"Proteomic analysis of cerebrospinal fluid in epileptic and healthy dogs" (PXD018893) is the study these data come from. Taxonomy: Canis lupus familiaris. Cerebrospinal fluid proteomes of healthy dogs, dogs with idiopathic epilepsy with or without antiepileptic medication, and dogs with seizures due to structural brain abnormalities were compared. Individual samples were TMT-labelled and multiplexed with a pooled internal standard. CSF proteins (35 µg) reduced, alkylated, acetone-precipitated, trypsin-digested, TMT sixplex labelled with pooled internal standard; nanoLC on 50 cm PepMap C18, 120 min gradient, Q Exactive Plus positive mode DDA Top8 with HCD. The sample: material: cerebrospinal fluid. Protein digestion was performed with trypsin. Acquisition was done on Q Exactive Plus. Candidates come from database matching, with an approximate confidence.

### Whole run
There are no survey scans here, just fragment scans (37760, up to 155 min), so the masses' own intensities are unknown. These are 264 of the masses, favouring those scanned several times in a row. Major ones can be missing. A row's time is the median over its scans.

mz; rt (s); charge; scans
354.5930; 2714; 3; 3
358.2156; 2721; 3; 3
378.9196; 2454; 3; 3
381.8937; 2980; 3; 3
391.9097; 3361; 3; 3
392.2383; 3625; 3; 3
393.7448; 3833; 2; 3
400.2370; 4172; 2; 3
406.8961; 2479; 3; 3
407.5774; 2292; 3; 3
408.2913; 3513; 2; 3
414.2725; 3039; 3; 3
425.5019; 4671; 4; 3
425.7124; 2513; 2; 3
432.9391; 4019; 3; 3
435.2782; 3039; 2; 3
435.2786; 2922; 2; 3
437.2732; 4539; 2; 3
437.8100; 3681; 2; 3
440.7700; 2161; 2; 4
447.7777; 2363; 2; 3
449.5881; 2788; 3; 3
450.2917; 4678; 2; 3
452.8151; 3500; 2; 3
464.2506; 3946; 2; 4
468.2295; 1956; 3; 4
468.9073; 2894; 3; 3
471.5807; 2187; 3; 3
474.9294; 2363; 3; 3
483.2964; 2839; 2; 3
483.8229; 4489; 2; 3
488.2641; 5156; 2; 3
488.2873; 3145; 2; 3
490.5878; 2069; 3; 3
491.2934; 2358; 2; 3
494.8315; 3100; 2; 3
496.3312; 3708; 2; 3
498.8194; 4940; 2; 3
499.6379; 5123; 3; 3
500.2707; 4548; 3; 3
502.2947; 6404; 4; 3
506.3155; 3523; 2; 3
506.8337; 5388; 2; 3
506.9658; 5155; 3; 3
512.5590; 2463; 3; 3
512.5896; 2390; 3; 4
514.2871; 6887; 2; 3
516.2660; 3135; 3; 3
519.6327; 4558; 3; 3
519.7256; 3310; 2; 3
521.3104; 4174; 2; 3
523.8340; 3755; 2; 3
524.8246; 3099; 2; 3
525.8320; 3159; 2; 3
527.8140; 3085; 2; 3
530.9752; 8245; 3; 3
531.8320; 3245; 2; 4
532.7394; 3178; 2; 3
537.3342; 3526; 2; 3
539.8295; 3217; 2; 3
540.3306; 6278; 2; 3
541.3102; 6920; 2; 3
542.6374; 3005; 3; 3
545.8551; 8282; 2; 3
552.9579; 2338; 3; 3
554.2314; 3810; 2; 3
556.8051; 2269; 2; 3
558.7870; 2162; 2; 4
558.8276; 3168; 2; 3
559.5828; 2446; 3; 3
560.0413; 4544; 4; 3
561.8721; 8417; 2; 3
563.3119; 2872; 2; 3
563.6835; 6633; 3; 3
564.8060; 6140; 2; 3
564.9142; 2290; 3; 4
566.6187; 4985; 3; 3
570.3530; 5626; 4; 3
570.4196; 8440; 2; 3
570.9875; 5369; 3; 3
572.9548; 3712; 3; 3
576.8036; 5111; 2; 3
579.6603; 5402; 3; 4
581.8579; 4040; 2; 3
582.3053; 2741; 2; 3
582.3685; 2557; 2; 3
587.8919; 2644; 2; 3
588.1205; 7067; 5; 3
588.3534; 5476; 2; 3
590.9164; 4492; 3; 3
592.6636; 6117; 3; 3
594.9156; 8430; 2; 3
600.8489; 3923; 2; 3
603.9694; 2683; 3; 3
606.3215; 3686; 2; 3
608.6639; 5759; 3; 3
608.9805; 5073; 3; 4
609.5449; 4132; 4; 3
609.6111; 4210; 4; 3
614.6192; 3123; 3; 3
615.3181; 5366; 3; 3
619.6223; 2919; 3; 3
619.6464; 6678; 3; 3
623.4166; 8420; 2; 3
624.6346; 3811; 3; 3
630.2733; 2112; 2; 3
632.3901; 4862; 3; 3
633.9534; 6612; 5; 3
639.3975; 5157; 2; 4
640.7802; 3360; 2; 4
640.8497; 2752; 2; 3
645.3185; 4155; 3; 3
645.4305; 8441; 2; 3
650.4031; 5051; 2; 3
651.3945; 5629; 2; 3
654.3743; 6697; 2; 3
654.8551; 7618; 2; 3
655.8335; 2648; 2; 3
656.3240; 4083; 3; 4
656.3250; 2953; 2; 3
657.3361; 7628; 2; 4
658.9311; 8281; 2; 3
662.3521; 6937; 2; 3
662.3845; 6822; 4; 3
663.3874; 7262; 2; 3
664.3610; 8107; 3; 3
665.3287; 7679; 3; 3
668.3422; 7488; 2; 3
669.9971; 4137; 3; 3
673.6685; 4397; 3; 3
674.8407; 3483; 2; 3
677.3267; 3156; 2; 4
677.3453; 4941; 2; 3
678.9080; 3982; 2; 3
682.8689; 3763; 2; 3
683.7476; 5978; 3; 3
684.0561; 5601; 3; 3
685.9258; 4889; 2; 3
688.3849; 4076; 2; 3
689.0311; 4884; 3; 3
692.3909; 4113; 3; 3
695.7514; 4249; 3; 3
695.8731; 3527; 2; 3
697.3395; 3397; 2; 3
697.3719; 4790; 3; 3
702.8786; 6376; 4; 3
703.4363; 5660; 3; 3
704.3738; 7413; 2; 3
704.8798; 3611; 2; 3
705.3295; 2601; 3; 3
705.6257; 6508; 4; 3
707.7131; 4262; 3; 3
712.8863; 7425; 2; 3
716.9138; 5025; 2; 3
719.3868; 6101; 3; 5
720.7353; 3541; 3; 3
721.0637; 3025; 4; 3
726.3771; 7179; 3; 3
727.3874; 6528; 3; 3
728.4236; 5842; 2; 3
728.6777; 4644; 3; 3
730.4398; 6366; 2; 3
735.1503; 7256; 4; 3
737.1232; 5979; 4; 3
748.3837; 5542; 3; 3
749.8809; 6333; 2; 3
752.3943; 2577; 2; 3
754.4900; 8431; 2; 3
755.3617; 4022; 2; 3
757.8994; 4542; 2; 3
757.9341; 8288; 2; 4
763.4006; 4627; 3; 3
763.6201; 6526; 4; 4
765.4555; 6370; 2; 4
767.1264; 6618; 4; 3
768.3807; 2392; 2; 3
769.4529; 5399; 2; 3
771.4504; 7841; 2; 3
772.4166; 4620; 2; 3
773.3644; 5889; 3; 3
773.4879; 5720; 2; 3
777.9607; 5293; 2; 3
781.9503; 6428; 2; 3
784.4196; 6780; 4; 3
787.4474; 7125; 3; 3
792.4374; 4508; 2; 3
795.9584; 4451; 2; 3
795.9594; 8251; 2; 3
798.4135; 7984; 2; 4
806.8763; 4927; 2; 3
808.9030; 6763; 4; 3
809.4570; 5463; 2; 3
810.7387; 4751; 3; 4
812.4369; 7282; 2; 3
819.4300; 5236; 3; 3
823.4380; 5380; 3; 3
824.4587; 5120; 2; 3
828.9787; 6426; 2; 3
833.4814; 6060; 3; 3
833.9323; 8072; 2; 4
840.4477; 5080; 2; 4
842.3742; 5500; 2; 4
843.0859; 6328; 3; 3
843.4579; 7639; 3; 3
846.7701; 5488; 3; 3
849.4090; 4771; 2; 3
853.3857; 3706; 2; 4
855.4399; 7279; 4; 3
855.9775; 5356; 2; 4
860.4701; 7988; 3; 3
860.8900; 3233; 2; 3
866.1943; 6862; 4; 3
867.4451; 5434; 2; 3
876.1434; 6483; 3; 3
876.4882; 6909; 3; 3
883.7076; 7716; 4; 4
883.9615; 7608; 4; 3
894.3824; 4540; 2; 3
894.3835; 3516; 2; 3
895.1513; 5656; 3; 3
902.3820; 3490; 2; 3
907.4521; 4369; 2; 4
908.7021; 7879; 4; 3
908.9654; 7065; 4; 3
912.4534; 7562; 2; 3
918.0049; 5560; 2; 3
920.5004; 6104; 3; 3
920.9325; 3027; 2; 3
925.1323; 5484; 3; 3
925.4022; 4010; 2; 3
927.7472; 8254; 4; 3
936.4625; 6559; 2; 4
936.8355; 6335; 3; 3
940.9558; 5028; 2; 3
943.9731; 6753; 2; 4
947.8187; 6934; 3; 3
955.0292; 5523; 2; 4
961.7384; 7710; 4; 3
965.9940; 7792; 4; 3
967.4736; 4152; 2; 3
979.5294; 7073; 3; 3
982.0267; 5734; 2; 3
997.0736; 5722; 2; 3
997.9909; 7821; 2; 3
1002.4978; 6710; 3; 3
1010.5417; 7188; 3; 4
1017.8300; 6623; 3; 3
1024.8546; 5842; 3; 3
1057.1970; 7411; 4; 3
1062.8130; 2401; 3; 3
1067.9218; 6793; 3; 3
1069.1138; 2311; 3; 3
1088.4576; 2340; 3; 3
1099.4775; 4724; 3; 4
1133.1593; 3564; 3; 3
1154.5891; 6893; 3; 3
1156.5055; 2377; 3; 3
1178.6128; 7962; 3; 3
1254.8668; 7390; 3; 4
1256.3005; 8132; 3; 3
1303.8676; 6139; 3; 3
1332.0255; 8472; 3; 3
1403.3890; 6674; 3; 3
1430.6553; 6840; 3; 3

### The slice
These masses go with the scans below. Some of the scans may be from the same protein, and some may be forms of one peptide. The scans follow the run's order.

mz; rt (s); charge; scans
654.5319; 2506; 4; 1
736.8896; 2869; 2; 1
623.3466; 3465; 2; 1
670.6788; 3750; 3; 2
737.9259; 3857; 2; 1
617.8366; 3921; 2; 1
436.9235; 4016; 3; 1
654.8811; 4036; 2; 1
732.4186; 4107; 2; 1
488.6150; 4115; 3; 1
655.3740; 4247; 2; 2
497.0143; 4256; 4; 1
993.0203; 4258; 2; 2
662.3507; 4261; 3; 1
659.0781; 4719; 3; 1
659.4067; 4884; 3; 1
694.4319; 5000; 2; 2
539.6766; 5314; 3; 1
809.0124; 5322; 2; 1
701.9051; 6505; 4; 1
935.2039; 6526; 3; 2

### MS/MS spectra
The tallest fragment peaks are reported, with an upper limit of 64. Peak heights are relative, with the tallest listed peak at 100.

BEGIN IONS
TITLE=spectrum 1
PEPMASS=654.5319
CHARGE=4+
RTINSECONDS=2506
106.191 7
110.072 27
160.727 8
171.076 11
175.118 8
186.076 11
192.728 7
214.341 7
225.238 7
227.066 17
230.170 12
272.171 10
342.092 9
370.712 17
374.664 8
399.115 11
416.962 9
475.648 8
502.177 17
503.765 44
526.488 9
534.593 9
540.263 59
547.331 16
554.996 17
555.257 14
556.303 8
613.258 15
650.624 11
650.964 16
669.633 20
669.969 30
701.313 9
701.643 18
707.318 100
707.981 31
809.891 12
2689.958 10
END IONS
Candidate: unknown

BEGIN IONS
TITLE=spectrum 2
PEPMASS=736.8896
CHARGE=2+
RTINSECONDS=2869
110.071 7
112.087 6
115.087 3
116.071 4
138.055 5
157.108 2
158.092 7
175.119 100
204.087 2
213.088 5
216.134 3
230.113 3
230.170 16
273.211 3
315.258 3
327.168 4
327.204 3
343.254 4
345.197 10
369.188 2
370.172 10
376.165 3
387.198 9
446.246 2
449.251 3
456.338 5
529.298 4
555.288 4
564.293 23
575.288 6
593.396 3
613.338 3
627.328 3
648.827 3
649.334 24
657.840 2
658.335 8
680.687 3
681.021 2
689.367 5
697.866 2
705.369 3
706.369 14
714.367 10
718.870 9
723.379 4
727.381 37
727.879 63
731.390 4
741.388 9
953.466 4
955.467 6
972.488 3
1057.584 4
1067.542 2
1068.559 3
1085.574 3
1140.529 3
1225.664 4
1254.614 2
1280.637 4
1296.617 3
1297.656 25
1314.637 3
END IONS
Candidate: (+229.16)-DTERPSGIPDR at M+1 [secure, 99%]
Source protein: Ig-like domain-containing protein (A0A8P0TMN6)
Assigned peaks: 175.119 y1; 387.198 y3; 741.388 y7; 449.251 y8²⁺; 564.293 y10²⁺; 345.197 b1; 446.246 b2; 575.288 b3; 731.390 b4; 972.488 b7; 1085.574 b8; 1297.656 b10; 649.334 b10²⁺; 157.108 y1-H2O; 158.092 y1-NH3; 369.188 y3-H2O; 370.172 y3-NH3; 723.379 y7-H2O; 555.288 y10-H2O²⁺; 714.367 b4-NH3; 955.467 b7-NH3; 1068.559 b8-NH3; 1280.637 b10-NH3; 1057.584 a8; 727.381 prec-H2O²⁺; 727.879 prec-NH3²⁺; 213.088 int. PD; 112.087 imm. R-NH3; 230.170 intact tag

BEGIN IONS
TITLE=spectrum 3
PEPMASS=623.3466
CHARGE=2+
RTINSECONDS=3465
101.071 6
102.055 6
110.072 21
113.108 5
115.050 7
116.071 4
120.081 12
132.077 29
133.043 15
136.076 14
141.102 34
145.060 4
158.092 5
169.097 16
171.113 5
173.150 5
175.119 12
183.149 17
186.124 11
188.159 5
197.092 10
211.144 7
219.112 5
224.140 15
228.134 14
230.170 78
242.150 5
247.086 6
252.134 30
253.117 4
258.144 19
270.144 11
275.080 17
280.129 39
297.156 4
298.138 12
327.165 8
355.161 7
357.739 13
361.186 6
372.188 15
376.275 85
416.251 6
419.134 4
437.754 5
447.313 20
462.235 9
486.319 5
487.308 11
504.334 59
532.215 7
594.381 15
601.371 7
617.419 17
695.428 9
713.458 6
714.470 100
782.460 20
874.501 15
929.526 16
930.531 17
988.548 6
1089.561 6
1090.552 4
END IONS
Candidate: SGINC(+57.02)PIQK(+229.16) [secure, 99%]
Source protein: NPC intracellular cholesterol transporter 2 (NPC2, Q28895)
Assigned peaks: 376.275 y1; 504.334 y2; 617.419 y3; 714.470 y4; 357.739 y4²⁺; 874.501 y5; 437.754 y5²⁺; 988.548 y6; 145.060 b2; 258.144 b3; 372.188 b4; 532.215 b5; 487.308 y2-NH3; 355.161 b4-NH3; 101.071 imm. Q; 133.043 imm. C(cam); 230.170 intact tag

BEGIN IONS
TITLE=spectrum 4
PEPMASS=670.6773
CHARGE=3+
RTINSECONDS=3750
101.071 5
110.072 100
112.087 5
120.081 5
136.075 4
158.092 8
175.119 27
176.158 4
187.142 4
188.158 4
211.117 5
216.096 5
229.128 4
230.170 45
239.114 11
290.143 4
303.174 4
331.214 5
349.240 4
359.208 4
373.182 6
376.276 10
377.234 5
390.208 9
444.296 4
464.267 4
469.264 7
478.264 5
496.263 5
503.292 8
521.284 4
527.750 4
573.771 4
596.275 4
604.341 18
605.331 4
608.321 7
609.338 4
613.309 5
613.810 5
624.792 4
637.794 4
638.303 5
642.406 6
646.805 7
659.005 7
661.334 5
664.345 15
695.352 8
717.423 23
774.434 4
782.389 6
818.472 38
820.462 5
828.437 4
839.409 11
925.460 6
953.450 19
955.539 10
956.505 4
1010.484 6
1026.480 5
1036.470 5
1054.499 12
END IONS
Candidate: (+229.16)-FSGSSSGNTHTLTISGAR at M+1 [probable, 90%]
Source protein: Ig-like domain-containing protein (A0A8P0TMN6)
Assigned peaks: 175.119 y1; 303.174 y3; 390.208 y4; 503.292 y5; 604.341 y6; 717.423 y7; 818.472 y8; 955.539 y9; 478.264 y9²⁺; 377.234 b1; 464.267 b2; 521.284 b3; 608.321 b4; 695.352 b5; 782.389 b6; 839.409 b7; 953.450 b8; 1054.499 b9; 596.275 b10²⁺; 646.805 b11²⁺; 158.092 y1-NH3; 229.128 y2-NH3; 373.182 y4-NH3; 469.264 y9-H2O²⁺; 1036.470 b9-H2O; 637.794 b11-H2O²⁺; 349.240 a1; 925.460 a8; 664.345 prec-H2O³⁺; 211.117 int. TH-CO; 216.096 int. NT; 239.114 int. TH; 110.072 imm. H; 112.087 imm. R-NH3; 120.081 imm. F; 230.170 intact tag

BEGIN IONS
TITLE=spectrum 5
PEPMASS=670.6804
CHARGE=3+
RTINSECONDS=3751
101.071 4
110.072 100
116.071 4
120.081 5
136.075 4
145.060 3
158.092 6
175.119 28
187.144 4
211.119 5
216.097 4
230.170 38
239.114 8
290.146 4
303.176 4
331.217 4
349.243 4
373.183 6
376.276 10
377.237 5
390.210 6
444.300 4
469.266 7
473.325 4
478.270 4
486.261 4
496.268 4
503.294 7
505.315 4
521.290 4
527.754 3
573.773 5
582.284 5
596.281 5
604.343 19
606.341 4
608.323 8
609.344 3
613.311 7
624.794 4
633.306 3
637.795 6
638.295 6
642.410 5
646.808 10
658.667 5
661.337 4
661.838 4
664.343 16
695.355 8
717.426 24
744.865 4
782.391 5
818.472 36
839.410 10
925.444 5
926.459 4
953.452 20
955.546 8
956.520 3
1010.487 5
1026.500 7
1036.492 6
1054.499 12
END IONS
Candidate: (+229.16)-FSGSSSGNTHTLTISGAR at M+1 [secure, 99%]
Source protein: Ig-like domain-containing protein (A0A8P0TMN6)
Assigned peaks: 175.119 y1; 303.176 y3; 390.210 y4; 503.294 y5; 604.343 y6; 717.426 y7; 818.472 y8; 478.270 y9²⁺; 744.865 y15²⁺; 377.237 b1; 521.290 b3; 608.323 b4; 695.355 b5; 782.391 b6; 839.410 b7; 953.452 b8; 1054.499 b9; 596.281 b10²⁺; 646.808 b11²⁺; 158.092 y1-NH3; 373.183 y4-NH3; 486.261 y5-NH3; 469.266 y9-H2O²⁺; 1036.492 b9-H2O; 637.795 b11-H2O²⁺; 638.295 b11-NH3²⁺; 349.243 a1; 1026.500 a9; 664.343 prec-H2O³⁺; 145.060 int. SG; 211.119 int. TH-CO; 216.097 int. NT; 239.114 int. TH; 110.072 imm. H; 120.081 imm. F; 230.170 intact tag

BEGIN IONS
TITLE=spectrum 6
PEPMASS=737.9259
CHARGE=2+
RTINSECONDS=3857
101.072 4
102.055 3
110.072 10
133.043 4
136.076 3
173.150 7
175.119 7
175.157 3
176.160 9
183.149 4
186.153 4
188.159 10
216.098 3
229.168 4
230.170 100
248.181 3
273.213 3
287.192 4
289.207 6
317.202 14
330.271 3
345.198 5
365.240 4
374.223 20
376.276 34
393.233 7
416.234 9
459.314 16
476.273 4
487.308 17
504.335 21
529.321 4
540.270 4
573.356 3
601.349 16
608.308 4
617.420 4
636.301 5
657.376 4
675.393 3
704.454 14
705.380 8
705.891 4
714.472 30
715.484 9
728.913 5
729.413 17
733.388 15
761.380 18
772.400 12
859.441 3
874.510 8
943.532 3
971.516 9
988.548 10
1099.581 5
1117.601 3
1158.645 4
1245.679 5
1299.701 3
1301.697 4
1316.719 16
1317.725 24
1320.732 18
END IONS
Relative to scan 3, this peptide measures about 229.16 Da heavier. Shared peaks include that scan's y1, y2, y3, y4, y5 and y6. Moved by the same mass: that scan's b2 to 374.223, b3 to 487.308, b4 to 601.349, b5 to 761.380.
Candidate: (+229.16)-SGINC(+57.02)PIQK(+229.16) [secure, 99%]
Source protein: NPC intracellular cholesterol transporter 2 (NPC2, Q28895)
Assigned peaks: 376.276 y1; 504.335 y2; 617.420 y3; 714.472 y4; 874.510 y5; 988.548 y6; 1158.645 y8; 317.202 b1; 374.223 b2; 487.308 b3; 601.349 b4; 761.380 b5; 971.516 b7; 1099.581 b8; 289.207 a1; 459.314 a3; 573.356 a4; 733.388 a5; 728.913 prec-H2O²⁺; 729.413 prec-NH3²⁺; 101.072 imm. Q; 133.043 imm. C(cam); 230.170 intact tag

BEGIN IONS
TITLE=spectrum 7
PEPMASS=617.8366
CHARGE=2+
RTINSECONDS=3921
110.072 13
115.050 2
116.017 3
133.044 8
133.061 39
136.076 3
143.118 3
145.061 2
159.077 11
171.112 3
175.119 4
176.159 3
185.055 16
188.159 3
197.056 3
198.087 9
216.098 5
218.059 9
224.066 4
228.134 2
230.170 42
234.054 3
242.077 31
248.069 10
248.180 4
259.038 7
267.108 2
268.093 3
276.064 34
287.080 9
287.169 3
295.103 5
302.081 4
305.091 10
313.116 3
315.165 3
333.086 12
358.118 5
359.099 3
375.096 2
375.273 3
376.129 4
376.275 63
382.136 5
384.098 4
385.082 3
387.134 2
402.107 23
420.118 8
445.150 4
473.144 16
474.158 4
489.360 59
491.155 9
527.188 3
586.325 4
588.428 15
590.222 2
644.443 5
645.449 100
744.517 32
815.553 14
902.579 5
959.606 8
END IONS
Candidate: DC(+57.02)GSAVGVIK(+229.16) [secure, 99%]
Source protein: NPC intracellular cholesterol transporter 2 (NPC2, Q28895)
Assigned peaks: 376.275 y1; 489.360 y2; 588.428 y3; 645.449 y4; 744.517 y5; 815.553 y6; 902.579 y7; 959.606 y8; 276.064 b2; 333.086 b3; 420.118 b4; 491.155 b5; 590.222 b6; 402.107 b4-H2O; 473.144 b5-H2O; 248.069 a2; 305.091 a3; 143.118 int. AV-CO; 145.061 int. GS; 159.077 int. SA; 171.112 int. AV; 198.087 int. GSA-H2O; 216.098 int. GSA; 218.059 int. C(+57.02)G; 228.134 int. AVG; 315.165 int. GSAV; 376.129 int. C(+57.02)GSA; 133.044 imm. C(cam); 230.170 intact tag

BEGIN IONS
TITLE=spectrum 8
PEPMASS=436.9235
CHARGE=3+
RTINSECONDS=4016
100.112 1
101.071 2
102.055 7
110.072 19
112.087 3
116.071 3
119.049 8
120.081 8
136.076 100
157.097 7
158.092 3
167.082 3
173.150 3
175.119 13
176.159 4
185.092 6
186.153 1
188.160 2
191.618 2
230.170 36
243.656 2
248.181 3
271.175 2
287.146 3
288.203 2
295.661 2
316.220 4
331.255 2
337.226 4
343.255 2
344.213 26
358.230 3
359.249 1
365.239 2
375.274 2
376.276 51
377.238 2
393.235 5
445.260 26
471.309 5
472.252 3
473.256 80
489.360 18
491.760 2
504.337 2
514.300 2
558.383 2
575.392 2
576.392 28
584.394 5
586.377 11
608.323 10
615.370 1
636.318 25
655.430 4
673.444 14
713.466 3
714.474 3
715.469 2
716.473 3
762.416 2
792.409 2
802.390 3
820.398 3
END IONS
Candidate: (+229.16)-NEYPSIK(+229.16) [secure, 99%]
Source protein: NPC intracellular cholesterol transporter 2 (NPC2, Q28895)
Assigned peaks: 376.276 y1; 489.360 y2; 576.392 y3; 673.444 y4; 337.226 y4²⁺; 344.213 b1; 473.256 b2; 636.318 b3; 820.398 b5; 359.249 y1-NH3; 558.383 y3-H2O; 655.430 y4-H2O; 802.390 b5-H2O; 316.220 a1; 445.260 a2; 608.323 a3; 792.409 a5; 157.097 int. PS-CO; 167.082 int. PS-H2O; 185.092 int. PS; 102.055 imm. E; 136.076 imm. Y; 230.170 intact tag

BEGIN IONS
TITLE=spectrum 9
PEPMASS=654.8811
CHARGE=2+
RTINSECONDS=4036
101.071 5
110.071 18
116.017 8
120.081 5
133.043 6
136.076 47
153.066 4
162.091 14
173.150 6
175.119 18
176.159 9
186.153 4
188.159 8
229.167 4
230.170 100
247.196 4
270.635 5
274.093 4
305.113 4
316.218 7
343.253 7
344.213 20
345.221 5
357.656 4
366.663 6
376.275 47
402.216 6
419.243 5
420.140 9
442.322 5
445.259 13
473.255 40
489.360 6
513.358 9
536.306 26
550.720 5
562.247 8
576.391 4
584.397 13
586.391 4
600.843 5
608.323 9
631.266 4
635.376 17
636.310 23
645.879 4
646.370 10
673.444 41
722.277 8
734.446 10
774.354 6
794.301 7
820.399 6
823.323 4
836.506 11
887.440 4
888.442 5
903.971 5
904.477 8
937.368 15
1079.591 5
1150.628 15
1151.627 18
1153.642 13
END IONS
The same neutral mass as scan 8, in a different charge state and at about the same time. Shared peaks include that scan's b1, b2, b5, y1, y2, y3 and y4.
Candidate: (+229.16)-NEYPSIK(+229.16) [secure, 99%]
Source protein: NPC intracellular cholesterol transporter 2 (NPC2, Q28895)
Assigned peaks: 376.275 y1; 489.360 y2; 576.391 y3; 673.444 y4; 836.506 y5; 344.213 b1; 473.255 b2; 820.399 b5; 316.218 a1; 445.259 a2; 608.323 a3; 645.879 prec-H2O²⁺; 646.370 prec-NH3²⁺; 136.076 imm. Y; 230.170 intact tag
Apparently also in the isolation window: (+229.16)-GDC(+57.02)C(+57.02)TNYQVVC(+57.02)K(+229.16) [z=3] - 402.216 b2; 536.306 y2; 562.247 b3; 635.376 y3; 722.277 b4; 734.446 y4; 823.323 b5; 937.368 b6

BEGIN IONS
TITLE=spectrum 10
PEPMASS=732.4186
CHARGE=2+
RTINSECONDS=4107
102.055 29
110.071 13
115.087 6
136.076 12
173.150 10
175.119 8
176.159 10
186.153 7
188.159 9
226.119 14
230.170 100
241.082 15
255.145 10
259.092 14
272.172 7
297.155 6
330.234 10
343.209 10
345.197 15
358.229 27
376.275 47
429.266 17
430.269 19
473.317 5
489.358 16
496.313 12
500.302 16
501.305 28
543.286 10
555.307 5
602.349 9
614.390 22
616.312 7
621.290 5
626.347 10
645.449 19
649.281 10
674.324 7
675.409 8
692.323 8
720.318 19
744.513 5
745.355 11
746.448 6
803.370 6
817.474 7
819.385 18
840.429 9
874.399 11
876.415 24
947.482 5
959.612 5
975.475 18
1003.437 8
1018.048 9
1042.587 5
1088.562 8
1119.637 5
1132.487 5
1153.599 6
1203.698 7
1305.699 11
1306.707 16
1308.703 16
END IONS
Relative to scan 7, the neutral mass is about 229.16 Da heavier. Shared peaks include scan 7's y1, y2, y4, y5 and y8. Shifted by that mass: scan 7's b4 to 649.281, b5 to 720.318, b6 to 819.385.
Candidate: (+229.16)-DC(+57.02)GSAVGVIK(+229.16) [secure, 99%]
Source protein: NPC intracellular cholesterol transporter 2 (NPC2, Q28895)
Assigned peaks: 376.275 y1; 489.358 y2; 645.449 y4; 744.513 y5; 959.612 y8; 1119.637 y9; 345.197 b1; 649.281 b4; 720.318 b5; 819.385 b6; 876.415 b7; 975.475 b8; 1088.562 b9; 621.290 a4; 692.323 a5; 947.482 a8; 230.170 intact tag

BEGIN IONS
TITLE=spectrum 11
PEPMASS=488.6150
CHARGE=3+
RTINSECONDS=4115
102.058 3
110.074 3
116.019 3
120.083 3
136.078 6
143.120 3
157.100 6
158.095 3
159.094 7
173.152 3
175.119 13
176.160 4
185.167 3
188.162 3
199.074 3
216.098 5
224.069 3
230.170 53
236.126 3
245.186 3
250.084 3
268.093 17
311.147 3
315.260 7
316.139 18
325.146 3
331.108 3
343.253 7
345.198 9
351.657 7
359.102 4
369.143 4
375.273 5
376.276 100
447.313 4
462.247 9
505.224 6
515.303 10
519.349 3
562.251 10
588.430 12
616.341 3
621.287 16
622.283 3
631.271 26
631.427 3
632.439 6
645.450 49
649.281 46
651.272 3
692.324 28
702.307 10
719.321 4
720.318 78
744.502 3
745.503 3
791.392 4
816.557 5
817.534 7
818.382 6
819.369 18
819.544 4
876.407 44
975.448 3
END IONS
Same neutral mass as scan 10, in a different charge state and at about the same time. Shared peaks include scan 10's b1, b4, b5, b7, y1 and y4.
Candidate: (+229.16)-DC(+57.02)GSAVGVIK(+229.16) [secure, 99%]
Source protein: NPC intracellular cholesterol transporter 2 (NPC2, Q28895)
Assigned peaks: 376.276 y1; 245.186 y2²⁺; 588.430 y3; 645.450 y4; 345.198 b1; 505.224 b2; 562.251 b3; 649.281 b4; 720.318 b5; 876.407 b7; 631.271 b4-H2O; 702.307 b5-H2O; 621.287 a4; 692.324 a5; 216.098 int. GSA; 230.170 intact tag

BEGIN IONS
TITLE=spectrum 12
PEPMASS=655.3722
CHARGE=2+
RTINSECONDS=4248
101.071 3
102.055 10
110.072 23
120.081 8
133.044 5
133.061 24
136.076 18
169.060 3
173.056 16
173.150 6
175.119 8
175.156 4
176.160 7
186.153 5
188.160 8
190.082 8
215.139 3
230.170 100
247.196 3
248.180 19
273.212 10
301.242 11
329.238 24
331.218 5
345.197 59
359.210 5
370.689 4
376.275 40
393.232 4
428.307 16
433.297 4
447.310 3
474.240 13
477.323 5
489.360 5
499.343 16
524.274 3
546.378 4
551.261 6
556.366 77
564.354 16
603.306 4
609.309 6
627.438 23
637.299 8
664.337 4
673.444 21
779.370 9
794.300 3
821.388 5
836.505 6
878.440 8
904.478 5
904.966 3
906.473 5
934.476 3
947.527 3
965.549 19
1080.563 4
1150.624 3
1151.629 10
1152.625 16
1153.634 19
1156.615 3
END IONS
Relative to scan 8, this peptide measures about 0.98 Da heavier. Recurring here: that scan's y1, y2 and y4. Shifted by that mass: scan 8's b1 to 345.197, b2 to 474.240, b3 to 637.299, b5 to 821.388.
Candidate: (+229.16)-N(+0.98)EYPSIK(+229.16) [secure, 98%]
Source protein: NPC intracellular cholesterol transporter 2 (NPC2, Q28895)
Assigned peaks: 376.275 y1; 489.360 y2; 673.444 y4; 836.505 y5; 965.549 y6; 345.197 b1; 474.240 b2; 637.299 b3; 821.388 b5; 934.476 b6; 609.309 a3; 906.473 a6; 102.055 imm. E; 136.076 imm. Y; 230.170 intact tag

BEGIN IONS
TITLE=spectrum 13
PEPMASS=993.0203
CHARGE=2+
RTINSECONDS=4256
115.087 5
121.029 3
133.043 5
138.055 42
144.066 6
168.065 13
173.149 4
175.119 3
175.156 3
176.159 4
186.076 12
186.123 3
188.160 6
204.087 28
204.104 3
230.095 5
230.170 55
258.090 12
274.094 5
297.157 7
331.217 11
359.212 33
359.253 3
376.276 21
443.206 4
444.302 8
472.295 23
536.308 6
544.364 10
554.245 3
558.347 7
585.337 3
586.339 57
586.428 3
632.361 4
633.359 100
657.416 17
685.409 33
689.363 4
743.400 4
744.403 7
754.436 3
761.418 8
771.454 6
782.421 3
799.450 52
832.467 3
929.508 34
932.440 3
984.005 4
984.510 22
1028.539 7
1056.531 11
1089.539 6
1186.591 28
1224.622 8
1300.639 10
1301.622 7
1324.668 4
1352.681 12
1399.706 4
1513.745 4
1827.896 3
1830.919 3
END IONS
Candidate: (+229.16)-ELNVNPC(+57.02)PAQPC(+57.02)K(+229.16) [secure, 99%]
Source protein: NPC intracellular cholesterol transporter 2 (NPC2, Q28895)
Assigned peaks: 376.276 y1; 536.308 y2; 633.359 y3; 761.418 y4; 929.508 y6; 1089.539 y7; 1186.591 y8; 1300.639 y9; 1399.706 y10; 1513.745 y11; 359.212 b1; 472.295 b2; 586.339 b3; 685.409 b4; 799.450 b5; 1056.531 b7; 1224.622 b9; 1352.681 b10; 359.253 y1-NH3; 782.421 b5-NH3; 331.217 a1; 444.302 a2; 558.347 a3; 657.416 a4; 771.454 a5; 1028.539 a7; 984.510 prec-NH3²⁺; 230.095 int. PC(+57.02)-CO; 258.090 int. PC(+57.02); 297.157 int. PAQ; 133.043 imm. C(cam); 230.170 intact tag

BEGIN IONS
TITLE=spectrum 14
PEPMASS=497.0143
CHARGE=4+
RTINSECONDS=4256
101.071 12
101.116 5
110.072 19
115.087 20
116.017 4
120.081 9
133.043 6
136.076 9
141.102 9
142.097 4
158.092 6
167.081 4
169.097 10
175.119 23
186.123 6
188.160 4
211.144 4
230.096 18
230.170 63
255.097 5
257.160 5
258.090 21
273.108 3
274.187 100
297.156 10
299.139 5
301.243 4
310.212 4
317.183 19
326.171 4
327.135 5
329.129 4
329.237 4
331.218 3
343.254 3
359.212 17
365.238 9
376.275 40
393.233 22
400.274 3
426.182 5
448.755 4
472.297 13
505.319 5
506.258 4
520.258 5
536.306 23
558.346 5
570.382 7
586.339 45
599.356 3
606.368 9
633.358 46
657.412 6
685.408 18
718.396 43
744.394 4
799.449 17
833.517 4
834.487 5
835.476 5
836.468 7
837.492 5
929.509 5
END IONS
The same neutral mass as scan 13, at another charge and at about the same time. The peaks in common include scan 13's b2, b3, b4, b5, y1, y2, y3 and y6.
Candidate: (+229.16)-ELNVNPC(+57.02)PAQPC(+57.02)K(+229.16) [secure, 99%]
Source protein: NPC intracellular cholesterol transporter 2 (NPC2, Q28895)
Assigned peaks: 376.275 y1; 536.306 y2; 633.358 y3; 317.183 y3²⁺; 929.509 y6; 359.212 b1; 472.297 b2; 586.339 b3; 685.408 b4; 799.449 b5; 744.394 y4-NH3; 331.218 a1; 558.346 a3; 657.412 a4; 297.156 int. PAQ; 329.129 int. C(+57.02)PA; 426.182 int. PC(+57.02)PA; 101.071 imm. Q; 133.043 imm. C(cam); 230.170 intact tag

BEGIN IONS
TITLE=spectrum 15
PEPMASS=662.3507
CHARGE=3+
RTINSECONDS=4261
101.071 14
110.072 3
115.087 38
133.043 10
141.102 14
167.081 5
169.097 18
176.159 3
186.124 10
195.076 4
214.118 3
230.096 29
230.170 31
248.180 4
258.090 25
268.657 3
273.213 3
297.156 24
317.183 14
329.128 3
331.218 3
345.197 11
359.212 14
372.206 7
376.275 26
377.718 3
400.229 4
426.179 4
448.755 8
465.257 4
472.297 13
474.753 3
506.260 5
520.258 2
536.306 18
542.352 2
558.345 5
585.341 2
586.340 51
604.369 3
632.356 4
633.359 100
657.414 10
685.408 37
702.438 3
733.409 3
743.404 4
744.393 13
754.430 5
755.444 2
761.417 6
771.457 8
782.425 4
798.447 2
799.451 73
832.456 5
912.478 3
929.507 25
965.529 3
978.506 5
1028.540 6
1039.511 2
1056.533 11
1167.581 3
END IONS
Same neutral mass as scan 14, at another charge and at about the same time. The peaks in common include scan 14's b3, b4, b5, y1, y2, y3, y3²⁺ and y6.
Candidate: (+229.16)-ELNVNPC(+57.02)PAQPC(+57.02)K(+229.16) [secure, 99%]
Source protein: NPC intracellular cholesterol transporter 2 (NPC2, Q28895)
Assigned peaks: 376.275 y1; 536.306 y2; 268.657 y2²⁺; 633.359 y3; 317.183 y3²⁺; 761.417 y4; 832.456 y5; 929.507 y6; 465.257 y6²⁺; 359.212 b1; 472.297 b2; 586.340 b3; 685.408 b4; 799.451 b5; 1056.533 b7; 743.404 y4-H2O; 744.393 y4-NH3; 912.478 y6-NH3; 782.425 b5-NH3; 1039.511 b7-NH3; 331.218 a1; 558.345 a3; 657.414 a4; 771.457 a5; 1028.540 a7; 141.102 int. PA-CO; 169.097 int. PA; 186.124 int. NV-CO; 214.118 int. NV; 230.096 int. PC(+57.02)-CO; 258.090 int. PC(+57.02); 297.156 int. PAQ; 329.128 int. C(+57.02)PA; 426.179 int. PC(+57.02)PA; 101.071 imm. Q; 133.043 imm. C(cam); 230.170 intact tag

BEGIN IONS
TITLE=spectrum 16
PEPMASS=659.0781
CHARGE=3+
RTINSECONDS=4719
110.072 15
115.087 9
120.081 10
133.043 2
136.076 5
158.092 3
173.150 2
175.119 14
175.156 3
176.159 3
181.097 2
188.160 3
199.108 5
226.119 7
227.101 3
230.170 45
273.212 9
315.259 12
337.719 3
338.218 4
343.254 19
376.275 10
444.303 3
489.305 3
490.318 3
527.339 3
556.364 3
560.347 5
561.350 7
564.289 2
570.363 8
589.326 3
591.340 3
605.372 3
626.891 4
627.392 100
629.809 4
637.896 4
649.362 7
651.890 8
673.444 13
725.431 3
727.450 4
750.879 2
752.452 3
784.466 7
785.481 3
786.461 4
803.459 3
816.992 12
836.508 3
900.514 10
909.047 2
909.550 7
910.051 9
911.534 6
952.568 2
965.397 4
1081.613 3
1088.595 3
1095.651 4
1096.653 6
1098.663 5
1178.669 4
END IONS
Compared with scan 9, the neutral mass is about 666.46 Da heavier. Recurring here: scan 9's y1, y4 and y5.
Candidate: (+229.16)-LPVK(+229.16)NEYPSIK(+229.16) [probable, 90%]
Source protein: NPC intracellular cholesterol transporter 2 (NPC2, Q28895)
Assigned peaks: 376.275 y1; 673.444 y4; 836.508 y5; 816.992 y10²⁺; 343.254 b1; 570.363 b6²⁺; 651.890 b7²⁺; 315.259 a1; 136.076 imm. Y; 230.170 intact tag

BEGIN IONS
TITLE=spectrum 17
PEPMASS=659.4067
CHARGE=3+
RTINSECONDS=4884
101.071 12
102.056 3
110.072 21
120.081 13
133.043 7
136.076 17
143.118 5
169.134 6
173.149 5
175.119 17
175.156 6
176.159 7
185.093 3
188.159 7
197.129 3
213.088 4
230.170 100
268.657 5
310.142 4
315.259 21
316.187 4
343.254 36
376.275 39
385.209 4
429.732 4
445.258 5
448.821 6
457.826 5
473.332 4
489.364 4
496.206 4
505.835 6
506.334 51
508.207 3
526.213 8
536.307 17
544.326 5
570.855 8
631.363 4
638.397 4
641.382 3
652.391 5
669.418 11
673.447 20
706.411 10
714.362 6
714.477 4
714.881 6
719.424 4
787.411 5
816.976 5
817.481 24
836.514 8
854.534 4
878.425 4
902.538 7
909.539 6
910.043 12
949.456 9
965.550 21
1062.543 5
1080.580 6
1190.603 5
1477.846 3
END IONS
Relative to scan 16, this peptide measures about 0.99 Da heavier. The peaks in common include that scan's b1, y1, y4 and y5. Shifted by that mass, divided by the ion's charge: scan 16's b6²⁺ to 570.855, b7²⁺ to 652.391, y10²⁺ to 817.481.
Candidate: (+229.16)-LPVK(+229.16)N(+0.98)EYPSIK(+229.16) [secure, 99%]
Source protein: NPC intracellular cholesterol transporter 2 (NPC2, Q28895)
Assigned peaks: 376.275 y1; 489.364 y2; 673.447 y4; 836.514 y5; 965.550 y6; 1080.580 y7; 719.424 y8²⁺; 817.481 y10²⁺; 343.254 b1; 448.821 b4²⁺; 506.334 b5²⁺; 570.855 b6²⁺; 652.391 b7²⁺; 315.259 a1; 669.418 int. PVK(+229.16)N(+0.98); 102.056 imm. E; 136.076 imm. Y; 230.170 intact tag

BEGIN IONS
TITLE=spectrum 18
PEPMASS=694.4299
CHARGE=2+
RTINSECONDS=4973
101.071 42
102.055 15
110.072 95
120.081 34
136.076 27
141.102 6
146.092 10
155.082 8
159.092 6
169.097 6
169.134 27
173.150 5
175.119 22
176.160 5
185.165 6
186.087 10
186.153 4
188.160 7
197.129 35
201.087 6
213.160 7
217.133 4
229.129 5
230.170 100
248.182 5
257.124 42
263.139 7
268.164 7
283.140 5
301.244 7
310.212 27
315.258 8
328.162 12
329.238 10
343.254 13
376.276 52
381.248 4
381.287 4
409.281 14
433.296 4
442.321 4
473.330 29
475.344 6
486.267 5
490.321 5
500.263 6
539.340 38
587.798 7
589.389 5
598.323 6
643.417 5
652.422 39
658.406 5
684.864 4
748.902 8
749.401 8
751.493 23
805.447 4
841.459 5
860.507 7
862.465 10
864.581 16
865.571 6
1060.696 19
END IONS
Candidate: AGQAPVLVIYK(+229.16) [secure, 99%]
Source protein: a variant or close relative of Ig-like domain-containing protein (A0A8P0TMN6)
Assigned peaks: 376.276 y1; 539.340 y2; 652.422 y3; 751.493 y4; 864.581 y5; 1060.696 y7; 257.124 b3; 328.162 b4; 101.071 a2; 229.129 a3; 268.164 int. APV; 310.212 int. PVL; 381.248 int. APVL; 409.281 int. PVLV; 136.076 imm. Y; 230.170 intact tag

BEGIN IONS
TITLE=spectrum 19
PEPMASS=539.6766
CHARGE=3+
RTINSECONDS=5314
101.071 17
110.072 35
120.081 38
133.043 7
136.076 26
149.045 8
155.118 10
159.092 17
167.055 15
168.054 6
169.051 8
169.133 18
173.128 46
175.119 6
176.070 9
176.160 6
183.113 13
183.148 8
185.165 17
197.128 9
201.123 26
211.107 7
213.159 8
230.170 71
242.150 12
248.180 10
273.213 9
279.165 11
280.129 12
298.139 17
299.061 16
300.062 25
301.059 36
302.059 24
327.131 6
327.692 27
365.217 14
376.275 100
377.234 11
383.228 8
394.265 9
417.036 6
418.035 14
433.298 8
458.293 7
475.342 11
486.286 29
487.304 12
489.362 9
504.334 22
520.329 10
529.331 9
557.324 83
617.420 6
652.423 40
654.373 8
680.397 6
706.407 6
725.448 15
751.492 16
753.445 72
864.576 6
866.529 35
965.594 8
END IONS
Relative to scan 18, this peptide measures about 229.16 Da heavier. The peaks in common include scan 18's y1, y3, y4 and y5. Shifted by that mass: that scan's b3 to 486.286, b4 to 557.324.
Candidate: (+229.16)-AGQAPVLVIYK(+229.16) [secure, 98%]
Source protein: a variant or close relative of Ig-like domain-containing protein (A0A8P0TMN6)
Assigned peaks: 376.275 y1; 652.423 y3; 751.492 y4; 864.576 y5; 486.286 b3; 557.324 b4; 654.373 b5; 753.445 b6; 866.529 b7; 965.594 b8; 273.213 a1; 458.293 a3; 529.331 a4; 725.448 a6; 101.071 imm. Q; 136.076 imm. Y; 230.170 intact tag

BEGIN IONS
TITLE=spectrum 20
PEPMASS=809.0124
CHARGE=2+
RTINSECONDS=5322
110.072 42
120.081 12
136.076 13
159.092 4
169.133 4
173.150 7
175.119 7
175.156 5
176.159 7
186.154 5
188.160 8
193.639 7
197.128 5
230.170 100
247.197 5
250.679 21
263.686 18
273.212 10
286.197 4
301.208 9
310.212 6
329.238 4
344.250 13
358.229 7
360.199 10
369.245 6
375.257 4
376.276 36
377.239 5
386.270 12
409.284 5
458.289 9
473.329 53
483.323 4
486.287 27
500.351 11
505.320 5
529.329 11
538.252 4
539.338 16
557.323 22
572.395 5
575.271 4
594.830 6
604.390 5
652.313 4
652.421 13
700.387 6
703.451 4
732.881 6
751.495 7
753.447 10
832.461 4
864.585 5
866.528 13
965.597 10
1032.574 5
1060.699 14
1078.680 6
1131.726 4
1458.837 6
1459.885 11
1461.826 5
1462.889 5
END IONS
The same neutral mass as scan 19, in a different charge state and at about the same time. Recurring here: that scan's b4, b6, b7, b8, y1, y3, y4 and y5.
Candidate: (+229.16)-AGQAPVLVIYK(+229.16) [secure, 99%]
Source protein: a variant or close relative of Ig-like domain-containing protein (A0A8P0TMN6)
Assigned peaks: 376.276 y1; 539.338 y2; 652.421 y3; 751.495 y4; 864.585 y5; 1060.699 y7; 1131.726 y8; 301.208 b1; 358.229 b2; 486.287 b3; 557.323 b4; 753.447 b6; 866.528 b7; 965.597 b8; 1078.680 b9; 273.212 a1; 458.289 a3; 529.329 a4; 310.212 int. PVL; 136.076 imm. Y; 230.170 intact tag

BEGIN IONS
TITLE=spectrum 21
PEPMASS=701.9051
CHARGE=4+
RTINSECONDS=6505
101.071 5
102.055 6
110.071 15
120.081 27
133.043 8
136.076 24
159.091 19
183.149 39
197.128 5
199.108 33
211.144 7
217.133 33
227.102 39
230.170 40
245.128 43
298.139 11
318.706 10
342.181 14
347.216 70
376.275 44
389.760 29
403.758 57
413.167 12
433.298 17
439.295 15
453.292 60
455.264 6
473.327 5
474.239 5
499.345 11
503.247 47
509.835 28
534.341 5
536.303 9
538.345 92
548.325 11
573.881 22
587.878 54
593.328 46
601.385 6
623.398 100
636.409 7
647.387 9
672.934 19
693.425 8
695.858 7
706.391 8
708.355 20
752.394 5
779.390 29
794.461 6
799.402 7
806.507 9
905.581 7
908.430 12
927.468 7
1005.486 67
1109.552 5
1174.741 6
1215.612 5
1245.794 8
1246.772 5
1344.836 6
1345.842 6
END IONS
Candidate: (+229.16)-AVVHGIVLGVAVPFPIPEADGC(+57.02)K(+229.16) at M+1 [secure, 99%]
Source protein: NPC intracellular cholesterol transporter 2 (NPC2, Q28895)
Assigned peaks: 376.275 y1; 536.303 y2; 593.328 y3; 708.355 y4; 779.390 y5; 908.430 y6; 1005.486 y7; 503.247 y7²⁺; 1215.612 y9; 499.345 b3; 636.409 b4; 318.706 b4²⁺; 693.425 b5; 347.216 b5²⁺; 806.507 b6; 403.758 b6²⁺; 905.581 b7; 453.292 b7²⁺; 509.835 b8²⁺; 538.345 b9²⁺; 1174.741 b10; 587.878 b10²⁺; 1245.794 b11; 623.398 b11²⁺; 672.934 b12²⁺; 183.149 int. PI-CO; 197.128 int. VP; 199.108 int. PE-CO; 211.144 int. PI; 217.133 int. PF-CO; 227.102 int. PE; 245.128 int. PF; 298.139 int. PEA; 342.181 int. PFP; 413.167 int. PEAD; 455.264 int. PFPI; 102.055 imm. E; 110.071 imm. H; 120.081 imm. F; 133.043 imm. C(cam); 230.170 intact tag

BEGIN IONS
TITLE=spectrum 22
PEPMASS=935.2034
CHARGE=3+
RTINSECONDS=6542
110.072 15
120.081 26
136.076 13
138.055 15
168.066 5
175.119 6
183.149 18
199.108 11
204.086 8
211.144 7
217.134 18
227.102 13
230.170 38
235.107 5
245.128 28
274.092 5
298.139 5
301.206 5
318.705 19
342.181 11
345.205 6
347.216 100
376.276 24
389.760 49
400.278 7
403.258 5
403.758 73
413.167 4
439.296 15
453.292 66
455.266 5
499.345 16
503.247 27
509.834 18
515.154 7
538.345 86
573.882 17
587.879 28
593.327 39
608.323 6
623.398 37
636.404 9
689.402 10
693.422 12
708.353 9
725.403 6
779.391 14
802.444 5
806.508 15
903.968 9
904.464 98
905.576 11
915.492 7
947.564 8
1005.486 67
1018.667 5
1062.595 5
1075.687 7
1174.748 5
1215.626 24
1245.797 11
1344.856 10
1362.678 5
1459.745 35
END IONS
Candidate: (+229.16)-AVVHGIVLGVAVPFPIPEADGC(+57.02)K(+229.16) [secure, 99%]
Source protein: NPC intracellular cholesterol transporter 2 (NPC2, Q28895)
Assigned peaks: 376.276 y1; 593.327 y3; 708.353 y4; 779.391 y5; 1005.486 y7; 503.247 y7²⁺; 1215.626 y9; 1459.745 y11; 301.206 b1; 400.278 b2; 499.345 b3; 636.404 b4; 318.705 b4²⁺; 693.422 b5; 347.216 b5²⁺; 806.508 b6; 403.758 b6²⁺; 905.576 b7; 453.292 b7²⁺; 1018.667 b8; 509.834 b8²⁺; 1075.687 b9; 538.345 b9²⁺; 1174.748 b10; 587.879 b10²⁺; 1245.797 b11; 623.398 b11²⁺; 1344.856 b12; 183.149 int. PI-CO; 199.108 int. PE-CO; 211.144 int. PI; 217.134 int. PF-CO; 227.102 int. PE; 245.128 int. PF; 298.139 int. PEA; 342.181 int. PFP; 413.167 int. PEAD; 455.266 int. PFPI; 110.072 imm. H; 120.081 imm. F; 230.170 intact tag

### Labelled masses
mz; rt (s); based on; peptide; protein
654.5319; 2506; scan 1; unassigned; -
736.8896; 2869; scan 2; (+229.16)-DTERPSGIPDR at M+1; Ig-like domain-containing protein (A0A8P0TMN6)
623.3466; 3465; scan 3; SGINC(+57.02)PIQK(+229.16); NPC2
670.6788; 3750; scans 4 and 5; (+229.16)-FSGSSSGNTHTLTISGAR at M+1; Ig-like domain-containing protein (A0A8P0TMN6)
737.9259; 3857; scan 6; (+229.16)-SGINC(+57.02)PIQK(+229.16); NPC2
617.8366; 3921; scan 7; DC(+57.02)GSAVGVIK(+229.16); NPC2
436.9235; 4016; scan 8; (+229.16)-NEYPSIK(+229.16); NPC2
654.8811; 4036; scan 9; (+229.16)-NEYPSIK(+229.16); NPC2
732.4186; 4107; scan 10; (+229.16)-DC(+57.02)GSAVGVIK(+229.16); NPC2
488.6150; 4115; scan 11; (+229.16)-DC(+57.02)GSAVGVIK(+229.16); NPC2
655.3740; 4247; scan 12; (+229.16)-N(+0.98)EYPSIK(+229.16); NPC2
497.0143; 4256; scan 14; (+229.16)-ELNVNPC(+57.02)PAQPC(+57.02)K(+229.16); NPC2
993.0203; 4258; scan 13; (+229.16)-ELNVNPC(+57.02)PAQPC(+57.02)K(+229.16); NPC2
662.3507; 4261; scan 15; (+229.16)-ELNVNPC(+57.02)PAQPC(+57.02)K(+229.16); NPC2
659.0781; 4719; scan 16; (+229.16)-LPVK(+229.16)NEYPSIK(+229.16); NPC2
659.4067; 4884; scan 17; (+229.16)-LPVK(+229.16)N(+0.98)EYPSIK(+229.16); NPC2
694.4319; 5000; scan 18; AGQAPVLVIYK(+229.16); a variant or close relative of Ig-like domain-containing protein (A0A8P0TMN6)
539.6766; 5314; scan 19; (+229.16)-AGQAPVLVIYK(+229.16); a variant or close relative of Ig-like domain-containing protein (A0A8P0TMN6)
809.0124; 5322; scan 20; (+229.16)-AGQAPVLVIYK(+229.16); a variant or close relative of Ig-like domain-containing protein (A0A8P0TMN6)
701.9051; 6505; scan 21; (+229.16)-AVVHGIVLGVAVPFPIPEADGC(+57.02)K(+229.16) at M+1; NPC2
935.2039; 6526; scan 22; (+229.16)-AVVHGIVLGVAVPFPIPEADGC(+57.02)K(+229.16); NPC2

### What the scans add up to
- Scans 2, 4, 5, 18, 19 and 20: 3 peptides of Ig-like domain-containing protein (A0A8P0TMN6) or of its close relatives.
- Scans 3, 6, 7, 8, 9, 10, 11, 12, 13, 14, 15, 16, 17, 21 and 22: 6 peptides of NPC intracellular cholesterol transporter 2 (NPC2, Q28895). These scans cover residues 26-48, 72-103 and 113-123 of its 149 residues.